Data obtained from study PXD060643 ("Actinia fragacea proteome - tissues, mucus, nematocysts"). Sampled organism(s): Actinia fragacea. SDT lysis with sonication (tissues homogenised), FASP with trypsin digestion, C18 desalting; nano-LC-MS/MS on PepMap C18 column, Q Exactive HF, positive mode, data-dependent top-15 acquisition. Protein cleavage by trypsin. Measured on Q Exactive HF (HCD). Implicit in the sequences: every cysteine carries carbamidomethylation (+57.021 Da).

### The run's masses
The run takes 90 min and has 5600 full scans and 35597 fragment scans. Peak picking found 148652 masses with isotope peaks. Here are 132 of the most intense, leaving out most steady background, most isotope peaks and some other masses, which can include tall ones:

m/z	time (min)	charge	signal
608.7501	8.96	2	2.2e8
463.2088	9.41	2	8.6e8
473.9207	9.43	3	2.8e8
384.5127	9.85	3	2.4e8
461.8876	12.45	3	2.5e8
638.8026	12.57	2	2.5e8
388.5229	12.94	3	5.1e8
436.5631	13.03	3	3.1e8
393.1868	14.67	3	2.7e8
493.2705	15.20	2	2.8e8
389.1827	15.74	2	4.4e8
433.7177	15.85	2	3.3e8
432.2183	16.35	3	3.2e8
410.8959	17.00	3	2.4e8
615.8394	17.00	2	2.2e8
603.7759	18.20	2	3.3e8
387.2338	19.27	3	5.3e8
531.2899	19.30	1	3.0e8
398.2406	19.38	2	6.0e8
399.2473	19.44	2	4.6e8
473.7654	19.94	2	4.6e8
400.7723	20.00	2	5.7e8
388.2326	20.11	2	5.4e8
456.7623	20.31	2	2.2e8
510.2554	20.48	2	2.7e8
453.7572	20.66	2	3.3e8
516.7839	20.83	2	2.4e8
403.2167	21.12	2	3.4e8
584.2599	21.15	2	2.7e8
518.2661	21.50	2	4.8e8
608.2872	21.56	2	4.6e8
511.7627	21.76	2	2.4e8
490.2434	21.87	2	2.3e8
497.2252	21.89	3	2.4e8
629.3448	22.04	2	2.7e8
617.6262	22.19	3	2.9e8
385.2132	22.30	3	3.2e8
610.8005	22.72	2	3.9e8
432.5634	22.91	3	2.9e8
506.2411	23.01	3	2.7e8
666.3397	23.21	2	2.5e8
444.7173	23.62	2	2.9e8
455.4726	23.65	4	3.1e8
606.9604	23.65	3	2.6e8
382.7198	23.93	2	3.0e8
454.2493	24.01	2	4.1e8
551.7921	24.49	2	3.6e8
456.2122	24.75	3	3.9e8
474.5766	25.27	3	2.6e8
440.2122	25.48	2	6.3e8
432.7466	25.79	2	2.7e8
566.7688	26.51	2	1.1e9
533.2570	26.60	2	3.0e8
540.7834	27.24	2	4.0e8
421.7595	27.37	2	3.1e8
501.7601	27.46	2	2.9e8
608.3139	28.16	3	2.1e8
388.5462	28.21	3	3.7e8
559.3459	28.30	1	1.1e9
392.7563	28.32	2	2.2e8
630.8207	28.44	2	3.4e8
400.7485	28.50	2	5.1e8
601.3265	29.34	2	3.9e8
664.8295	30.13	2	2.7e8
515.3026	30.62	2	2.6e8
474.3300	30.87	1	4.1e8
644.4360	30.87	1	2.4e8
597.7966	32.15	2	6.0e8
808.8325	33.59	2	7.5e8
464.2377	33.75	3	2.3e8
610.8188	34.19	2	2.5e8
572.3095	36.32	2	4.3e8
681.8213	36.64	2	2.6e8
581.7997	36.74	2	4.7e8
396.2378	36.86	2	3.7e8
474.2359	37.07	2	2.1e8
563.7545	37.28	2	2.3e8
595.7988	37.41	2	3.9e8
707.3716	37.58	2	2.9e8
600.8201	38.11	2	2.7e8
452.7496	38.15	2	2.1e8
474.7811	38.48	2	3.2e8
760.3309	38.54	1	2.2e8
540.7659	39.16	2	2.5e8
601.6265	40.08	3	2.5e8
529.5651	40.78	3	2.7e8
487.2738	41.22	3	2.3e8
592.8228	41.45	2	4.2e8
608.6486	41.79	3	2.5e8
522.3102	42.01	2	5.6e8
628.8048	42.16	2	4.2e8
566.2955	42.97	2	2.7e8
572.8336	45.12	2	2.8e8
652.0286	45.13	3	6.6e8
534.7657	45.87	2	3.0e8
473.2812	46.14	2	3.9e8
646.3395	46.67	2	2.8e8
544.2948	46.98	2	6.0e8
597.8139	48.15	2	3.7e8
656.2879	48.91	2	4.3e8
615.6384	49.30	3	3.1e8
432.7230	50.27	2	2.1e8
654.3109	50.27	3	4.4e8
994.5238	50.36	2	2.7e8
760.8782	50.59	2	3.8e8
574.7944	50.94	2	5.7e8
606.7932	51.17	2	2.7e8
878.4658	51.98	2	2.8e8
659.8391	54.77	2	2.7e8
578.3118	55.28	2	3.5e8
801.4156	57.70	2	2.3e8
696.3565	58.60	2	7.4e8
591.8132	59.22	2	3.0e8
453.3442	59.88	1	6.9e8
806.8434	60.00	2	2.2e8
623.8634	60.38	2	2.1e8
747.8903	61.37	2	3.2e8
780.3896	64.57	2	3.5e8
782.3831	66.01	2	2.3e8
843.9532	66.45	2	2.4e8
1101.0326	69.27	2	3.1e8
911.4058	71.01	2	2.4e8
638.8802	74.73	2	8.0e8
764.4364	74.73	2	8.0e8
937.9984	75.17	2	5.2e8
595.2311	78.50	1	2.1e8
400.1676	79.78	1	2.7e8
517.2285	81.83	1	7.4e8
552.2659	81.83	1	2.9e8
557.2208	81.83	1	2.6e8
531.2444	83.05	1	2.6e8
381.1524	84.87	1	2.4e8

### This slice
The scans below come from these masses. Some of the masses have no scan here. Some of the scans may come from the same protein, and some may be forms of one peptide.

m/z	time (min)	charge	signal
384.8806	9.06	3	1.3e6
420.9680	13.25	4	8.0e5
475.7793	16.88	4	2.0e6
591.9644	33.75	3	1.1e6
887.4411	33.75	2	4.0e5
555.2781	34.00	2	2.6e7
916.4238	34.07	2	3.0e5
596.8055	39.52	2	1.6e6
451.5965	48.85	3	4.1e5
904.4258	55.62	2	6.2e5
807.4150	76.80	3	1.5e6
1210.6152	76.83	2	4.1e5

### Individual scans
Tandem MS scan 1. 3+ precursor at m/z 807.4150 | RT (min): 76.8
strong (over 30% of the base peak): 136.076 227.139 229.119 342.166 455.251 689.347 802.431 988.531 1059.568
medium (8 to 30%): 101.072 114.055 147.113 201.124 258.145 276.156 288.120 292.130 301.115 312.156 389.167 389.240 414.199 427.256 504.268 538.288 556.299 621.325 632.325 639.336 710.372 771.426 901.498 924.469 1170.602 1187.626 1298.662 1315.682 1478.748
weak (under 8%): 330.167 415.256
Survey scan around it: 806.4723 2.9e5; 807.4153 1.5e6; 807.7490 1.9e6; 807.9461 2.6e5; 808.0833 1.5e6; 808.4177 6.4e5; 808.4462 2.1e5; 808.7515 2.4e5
Proposed peptides:
1. (ac)-ALDLTTADVYQQASVIGQDIEK [99%]
Source protein: RILP-like protein 1 (LOC116290751, A0A6P8HM50, Actinia tenebrosa)
Fragment ions: 101.072 = Q immonium | 114.055 = b(1) | 136.076 = Y immonium | 147.113 = y(1) | 201.124 = internal LD-CO | 227.139 = b(2) | 229.119 = internal LD | 258.145 = y(2)-H2O | 276.156 = y(2) | 288.120 = internal TAD | 292.130 = internal YQ | 301.115 = internal GQD | 312.156 = internal DLT-H2O | 330.167 = internal DLT | 342.166 = b(3) | 389.167 = internal TTAD | 389.240 = y(3) | 414.199 = internal IGQD | 427.256 = a(4) | 455.251 = b(4) | 504.268 = y(4) | 538.288 = b(5)-H2O | 556.299 = b(5) | 632.325 = y(5) | 639.336 = b(6)-H2O | 689.347 = y(6) | 710.372 = b(7)-H2O | 802.431 = y(7) | 901.498 = y(8) | 924.469 = b(9)-H2O | 988.531 = y(9) | 1059.568 = y(10) | 1170.602 = y(11)-NH3 | 1187.626 = y(11) | 1298.662 = y(12)-NH3 | 1315.682 = y(12) | 1478.748 = y(13)

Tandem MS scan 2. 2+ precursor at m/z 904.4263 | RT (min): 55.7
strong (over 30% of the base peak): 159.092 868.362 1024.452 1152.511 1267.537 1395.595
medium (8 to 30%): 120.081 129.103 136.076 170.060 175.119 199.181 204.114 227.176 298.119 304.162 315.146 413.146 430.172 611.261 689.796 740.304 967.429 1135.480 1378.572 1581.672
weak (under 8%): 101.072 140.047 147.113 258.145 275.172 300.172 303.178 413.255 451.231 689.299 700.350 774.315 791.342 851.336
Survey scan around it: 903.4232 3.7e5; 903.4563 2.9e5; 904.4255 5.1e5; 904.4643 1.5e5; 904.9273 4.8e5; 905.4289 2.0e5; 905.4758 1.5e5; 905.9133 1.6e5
Proposed peptides:
1. ILWQDQGVQECFER [99%]
Source protein: Guanine nucleotide-binding protein G(s) subunit alpha (LOC116292545, A0A6P8HSU1, Actinia tenebrosa)
Fragment ions: 101.072 = Q immonium | 120.081 = F immonium | 159.092 = W immonium | 175.119 = y(1) | 199.181 = a(2) | 227.176 = b(2) | 300.172 = internal LW | 304.162 = y(2) | 315.146 = internal WQ | 413.255 = b(3) | 430.172 = internal WQD | 451.231 = y(3) | 611.261 = y(4) | 689.299 = y(11)-H2O^2+ | 689.796 = y(11)-H2O^2+ isotope | 740.304 = y(5) | 791.342 = y(12)^2+ | 851.336 = y(6)-NH3 | 868.362 = y(6) | 967.429 = y(7) | 1024.452 = y(8) | 1135.480 = y(9)-NH3 | 1152.511 = y(9) | 1267.537 = y(10) | 1378.572 = y(11)-NH3 | 1395.595 = y(11) | 1581.672 = y(12)

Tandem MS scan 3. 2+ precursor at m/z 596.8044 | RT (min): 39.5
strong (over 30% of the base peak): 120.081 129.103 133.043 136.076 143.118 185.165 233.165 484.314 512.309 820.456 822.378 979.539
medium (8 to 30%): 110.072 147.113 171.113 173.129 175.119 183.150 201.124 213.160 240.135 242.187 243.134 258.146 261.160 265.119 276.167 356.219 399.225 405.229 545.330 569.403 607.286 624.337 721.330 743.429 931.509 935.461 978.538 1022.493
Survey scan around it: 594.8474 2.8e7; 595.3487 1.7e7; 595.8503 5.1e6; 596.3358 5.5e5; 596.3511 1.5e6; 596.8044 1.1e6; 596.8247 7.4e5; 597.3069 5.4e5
Proposed peptides:
1. GLSLTNSDVMR [99%]
Source protein: Ubiquitin carboxyl-terminal hydrolase (LOC116288747, A0A6P8HFT1, Actinia tenebrosa)
Fragment ions: 143.118 = a(2) | 171.113 = b(2) | 175.119 = y(1) | 240.135 = b(3)-H2O | 258.146 = b(3) | 405.229 = y(3) | 607.286 = y(5) | 721.330 = y(6) | 822.378 = y(7) | 935.461 = y(8) | 1022.493 = y(9)

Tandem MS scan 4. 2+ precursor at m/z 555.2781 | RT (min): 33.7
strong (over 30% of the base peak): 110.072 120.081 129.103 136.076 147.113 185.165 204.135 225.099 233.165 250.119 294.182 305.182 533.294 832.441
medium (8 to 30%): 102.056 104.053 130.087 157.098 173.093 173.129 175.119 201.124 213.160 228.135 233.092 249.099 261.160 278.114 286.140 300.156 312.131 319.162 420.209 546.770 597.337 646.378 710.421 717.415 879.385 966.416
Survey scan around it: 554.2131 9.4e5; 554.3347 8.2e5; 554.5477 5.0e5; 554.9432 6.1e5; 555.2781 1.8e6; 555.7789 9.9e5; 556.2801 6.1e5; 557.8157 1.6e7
Proposed peptides:
1. NYDAIIDTGK [99%]
Source protein: Glycine N-methyltransferase (LOC116294365, A0A6P8HN73, Actinia tenebrosa)
Fragment ions: 129.103 = y(1)-H2O | 130.087 = y(1)-NH3 | 136.076 = Y immonium | 147.113 = y(1) | 204.135 = y(2) | 250.119 = a(2) | 278.114 = b(2) | 300.156 = internal DAI | 305.182 = y(3) | 420.209 = y(4) | 533.294 = y(5) | 546.770 = prec-NH3^2+ | 646.378 = y(6) | 717.415 = y(7) | 832.441 = y(8)

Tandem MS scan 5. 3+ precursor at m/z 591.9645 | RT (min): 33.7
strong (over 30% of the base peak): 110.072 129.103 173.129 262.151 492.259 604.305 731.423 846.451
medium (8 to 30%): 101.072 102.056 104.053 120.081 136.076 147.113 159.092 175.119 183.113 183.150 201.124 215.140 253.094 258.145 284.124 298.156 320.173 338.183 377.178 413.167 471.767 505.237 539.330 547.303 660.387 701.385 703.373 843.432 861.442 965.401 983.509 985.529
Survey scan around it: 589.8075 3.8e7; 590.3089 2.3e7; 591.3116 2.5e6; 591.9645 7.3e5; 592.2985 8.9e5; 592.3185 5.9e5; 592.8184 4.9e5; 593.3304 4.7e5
Proposed peptides:
1. WKPGEESVGTVVQDSR [90%]
Source protein: Ubiquitin carboxyl-terminal hydrolase (LOC116288747, A0A6P8HFT1, Actinia tenebrosa)
Fragment ions: 101.072 = Q immonium | 102.056 = E immonium | 159.092 = W immonium | 175.119 = y(1) | 258.145 = internal VGT | 262.151 = y(2) | 284.124 = internal PGE | 298.156 = b(2)-NH3 | 377.178 = y(3) | 413.167 = internal PGEE | 505.237 = y(4) | 604.305 = y(5) | 703.373 = y(6) | 843.432 = y(8)-H2O | 861.442 = y(8)

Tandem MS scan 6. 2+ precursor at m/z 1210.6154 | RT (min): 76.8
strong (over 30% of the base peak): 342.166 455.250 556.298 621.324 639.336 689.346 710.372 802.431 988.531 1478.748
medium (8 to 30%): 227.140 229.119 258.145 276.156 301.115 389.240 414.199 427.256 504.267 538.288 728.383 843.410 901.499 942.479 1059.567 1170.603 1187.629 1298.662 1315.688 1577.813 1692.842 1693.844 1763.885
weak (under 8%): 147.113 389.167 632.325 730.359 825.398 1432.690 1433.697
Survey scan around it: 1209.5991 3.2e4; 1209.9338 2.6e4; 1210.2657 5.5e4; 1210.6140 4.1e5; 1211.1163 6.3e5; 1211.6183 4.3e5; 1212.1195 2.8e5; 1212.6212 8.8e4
Same neutral mass as scan 1, in a different charge state and at about the same time. The peaks in common include that scan's y(6), y(7), y(8), y(9), y(10), y(11), y(12) and y(13).
Proposed peptides:
1. (ac)-ALDLTTADVYQQASVIGQDIEK [99%]
Source protein: RILP-like protein 1 (LOC116290751, A0A6P8HM50, Actinia tenebrosa)
Fragment ions: 147.113 = y(1) | 227.140 = b(2) | 229.119 = internal LD | 258.145 = y(2)-H2O | 276.156 = y(2) | 301.115 = internal GQD | 342.166 = b(3) | 389.167 = internal TTAD | 389.240 = y(3) | 414.199 = internal IGQD | 427.256 = a(4) | 455.250 = b(4) | 504.267 = y(4) | 538.288 = b(5)-H2O | 556.298 = b(5) | 632.325 = y(5) | 639.336 = b(6)-H2O | 689.346 = y(6) | 710.372 = b(7)-H2O | 728.383 = b(7) | 802.431 = y(7) | 825.398 = b(8)-H2O | 843.410 = b(8) | 901.499 = y(8) | 942.479 = b(9) | 988.531 = y(9) | 1059.567 = y(10) | 1170.603 = y(11)-NH3 | 1187.629 = y(11) | 1298.662 = y(12)-NH3 | 1315.688 = y(12) | 1432.690 = b(13) | 1433.697 = b(13) isotope | 1478.748 = y(13) | 1577.813 = y(14) | 1692.842 = y(15) | 1693.844 = y(15) isotope | 1763.885 = y(16)

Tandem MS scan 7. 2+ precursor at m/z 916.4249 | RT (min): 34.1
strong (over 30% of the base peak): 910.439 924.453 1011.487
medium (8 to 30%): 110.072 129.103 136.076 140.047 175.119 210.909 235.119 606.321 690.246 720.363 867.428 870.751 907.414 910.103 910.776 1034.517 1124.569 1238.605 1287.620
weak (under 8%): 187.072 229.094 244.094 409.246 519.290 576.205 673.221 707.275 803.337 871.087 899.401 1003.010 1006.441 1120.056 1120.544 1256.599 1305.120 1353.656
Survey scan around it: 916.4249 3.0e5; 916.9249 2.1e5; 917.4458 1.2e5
Proposed peptides:
1. YGGSNNNISGFNSSSGIR selected as M+1 [99%]
Source protein: Uncharacterized protein LOC116308063 (LOC116308063, A0A6P8J921, Actinia tenebrosa)
Fragment ions: 136.076 = Y immonium | 175.119 = y(1) | 229.094 = internal NN | 519.290 = y(5) | 576.205 = b(6)-NH3 | 606.321 = y(6) | 690.246 = b(7)-NH3 | 707.275 = b(7) | 720.363 = y(7) | 803.337 = b(8)-NH3 | 867.428 = y(8) | 907.414 = prec-NH3^2+ | 924.453 = y(9) | 1011.487 = y(10) | 1124.569 = y(11) | 1238.605 = y(12)

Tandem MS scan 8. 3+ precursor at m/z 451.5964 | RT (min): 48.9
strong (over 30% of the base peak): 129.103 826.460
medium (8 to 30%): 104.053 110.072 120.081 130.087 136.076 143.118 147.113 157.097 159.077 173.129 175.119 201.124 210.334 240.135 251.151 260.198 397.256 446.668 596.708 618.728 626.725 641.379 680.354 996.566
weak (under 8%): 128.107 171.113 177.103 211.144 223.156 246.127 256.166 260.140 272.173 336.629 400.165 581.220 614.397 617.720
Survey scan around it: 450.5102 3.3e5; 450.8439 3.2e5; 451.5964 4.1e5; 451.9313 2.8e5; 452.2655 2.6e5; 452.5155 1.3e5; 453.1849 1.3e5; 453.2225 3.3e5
Proposed peptides:
1. GVVTGLGQMIHIK [99%]
Source protein: Uncharacterized protein LOC116303153 isoform X1 (LOC116303153, A0A6P8INT9, Actinia tenebrosa)
Fragment ions: 104.053 = M immonium | 110.072 = H immonium | 129.103 = a(2) | 130.087 = y(1)-NH3 | 143.118 = internal GL-CO | 147.113 = y(1) | 157.097 = b(2) | 159.077 = internal TG | 171.113 = internal GL | 173.129 = internal VT-CO | 201.124 = internal VT | 223.156 = internal IH-CO | 251.151 = internal IH | 256.166 = b(3) | 260.198 = y(2) | 397.256 = y(3) | 641.379 = y(5) | 826.460 = y(7) | 996.566 = y(9)

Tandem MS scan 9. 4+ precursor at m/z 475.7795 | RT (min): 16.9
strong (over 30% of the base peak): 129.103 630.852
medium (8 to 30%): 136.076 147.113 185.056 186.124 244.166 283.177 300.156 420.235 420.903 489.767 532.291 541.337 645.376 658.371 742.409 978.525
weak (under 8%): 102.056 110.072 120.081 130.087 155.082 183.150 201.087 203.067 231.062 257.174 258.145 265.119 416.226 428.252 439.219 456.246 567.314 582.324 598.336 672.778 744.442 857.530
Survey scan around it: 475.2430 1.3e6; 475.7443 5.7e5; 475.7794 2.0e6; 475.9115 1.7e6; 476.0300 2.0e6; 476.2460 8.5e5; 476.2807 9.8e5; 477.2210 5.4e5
Proposed peptides: unassigned

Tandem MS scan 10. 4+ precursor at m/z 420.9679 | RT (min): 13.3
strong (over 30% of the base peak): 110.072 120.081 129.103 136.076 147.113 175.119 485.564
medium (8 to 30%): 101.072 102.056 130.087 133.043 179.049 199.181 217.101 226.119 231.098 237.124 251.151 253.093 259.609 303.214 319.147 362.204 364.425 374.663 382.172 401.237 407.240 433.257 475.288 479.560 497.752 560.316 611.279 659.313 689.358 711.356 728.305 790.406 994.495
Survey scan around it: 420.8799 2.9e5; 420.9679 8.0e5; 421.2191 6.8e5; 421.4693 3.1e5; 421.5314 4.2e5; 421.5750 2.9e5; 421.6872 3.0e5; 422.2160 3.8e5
Proposed peptides:
1. ILHDAHGFTEQEKR [99%]
Source protein: Guanine nucleotide-binding protein G(s) subunit alpha (LOC116292545, A0A6P8HSU1, Actinia tenebrosa)
Fragment ions: 101.072 = Q immonium | 102.056 = E immonium | 110.072 = H immonium | 120.081 = F immonium | 175.119 = y(1) | 199.181 = a(2) | 303.214 = y(2) | 364.425 = y(12)^4+ | 485.564 = y(12)^3+ | 497.752 = y(8)^2+ | 560.316 = y(4) | 659.313 = y(11)^2+ | 689.358 = y(5) | 790.406 = y(6) | 994.495 = y(8)

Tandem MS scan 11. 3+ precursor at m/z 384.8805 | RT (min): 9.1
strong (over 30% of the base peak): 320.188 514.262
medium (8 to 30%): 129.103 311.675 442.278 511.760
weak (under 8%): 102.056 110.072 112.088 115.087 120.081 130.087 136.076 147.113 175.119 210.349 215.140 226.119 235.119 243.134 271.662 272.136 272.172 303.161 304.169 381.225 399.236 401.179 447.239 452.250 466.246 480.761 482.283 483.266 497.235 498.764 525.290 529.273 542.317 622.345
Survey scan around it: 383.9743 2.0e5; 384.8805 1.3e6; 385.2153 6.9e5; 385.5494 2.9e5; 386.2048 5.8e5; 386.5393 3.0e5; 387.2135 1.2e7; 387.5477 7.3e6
Proposed peptides:
1. LERDPNRPR [99%]
Source protein: RILP-like protein 1 (LOC116290751, A0A6P8HM50, Actinia tenebrosa)
Fragment ions: 102.056 = E immonium | 112.088 = R-NH3 immonium | 175.119 = y(1) | 215.140 = a(2) | 243.134 = b(2) | 271.662 = y(4)^2+ | 272.136 = internal RD | 272.172 = y(2) | 304.169 = y(7)^3+ | 311.675 = y(5)-NH3^2+ | 320.188 = y(5)^2+ | 381.225 = b(3)-H2O | 399.236 = b(3) | 401.179 = internal ERD | 447.239 = y(7)-NH3^2+ | 497.235 = b(4)-NH3 | 511.760 = y(8)-NH3^2+ | 514.262 = b(4) | 525.290 = y(4)-NH3 | 542.317 = y(4) | 622.345 = y(5)-NH3

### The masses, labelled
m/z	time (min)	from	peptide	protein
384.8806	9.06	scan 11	LERDPNRPR	RILP-like protein 1 (A0A6P8HM50)
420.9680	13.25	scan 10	ILHDAHGFTEQEKR	Guanine nucleotide-binding protein G(s) subunit alpha (A0A6P8HSU1)
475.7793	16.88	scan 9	not assigned	-
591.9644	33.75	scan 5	WKPGEESVGTVVQDSR	Ubiquitin carboxyl-terminal hydrolase (A0A6P8HFT1)
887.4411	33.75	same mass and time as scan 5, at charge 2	WKPGEESVGTVVQDSR	Ubiquitin carboxyl-terminal hydrolase (A0A6P8HFT1)
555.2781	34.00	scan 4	NYDAIIDTGK	Glycine N-methyltransferase (A0A6P8HN73)
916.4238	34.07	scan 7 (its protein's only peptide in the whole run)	YGGSNNNISGFNSSSGIR selected as M+1	Uncharacterized protein LOC116308063 (A0A6P8J921) (rests on one peptide)
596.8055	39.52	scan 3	GLSLTNSDVMR	Ubiquitin carboxyl-terminal hydrolase (A0A6P8HFT1)
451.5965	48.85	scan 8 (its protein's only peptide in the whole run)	GVVTGLGQMIHIK	Uncharacterized protein LOC116303153 isoform X1 (A0A6P8INT9) (rests on one peptide)
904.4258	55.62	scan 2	ILWQDQGVQECFER	Guanine nucleotide-binding protein G(s) subunit alpha (A0A6P8HSU1)
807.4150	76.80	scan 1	(ac)-ALDLTTADVYQQASVIGQDIEK	RILP-like protein 1 (A0A6P8HM50)
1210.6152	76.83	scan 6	(ac)-ALDLTTADVYQQASVIGQDIEK	RILP-like protein 1 (A0A6P8HM50)

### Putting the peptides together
- Scans 1, 6 and 11: 2 peptides of RILP-like protein 1 (LOC116290751, A0A6P8HM50, Actinia tenebrosa). These scans cover residues 2-23 and 298-306 of its 378 residues.
- Scans 2 and 10: 2 peptides of Guanine nucleotide-binding protein G(s) subunit alpha (LOC116292545, A0A6P8HSU1, Actinia tenebrosa). These scans cover residues 59-72 and 135-148 of its 377 residues.
- Scans 3 and 5: 2 peptides of Ubiquitin carboxyl-terminal hydrolase (LOC116288747, A0A6P8HFT1, Actinia tenebrosa). These scans cover residues 57-72 and 126-136 of its 351 residues.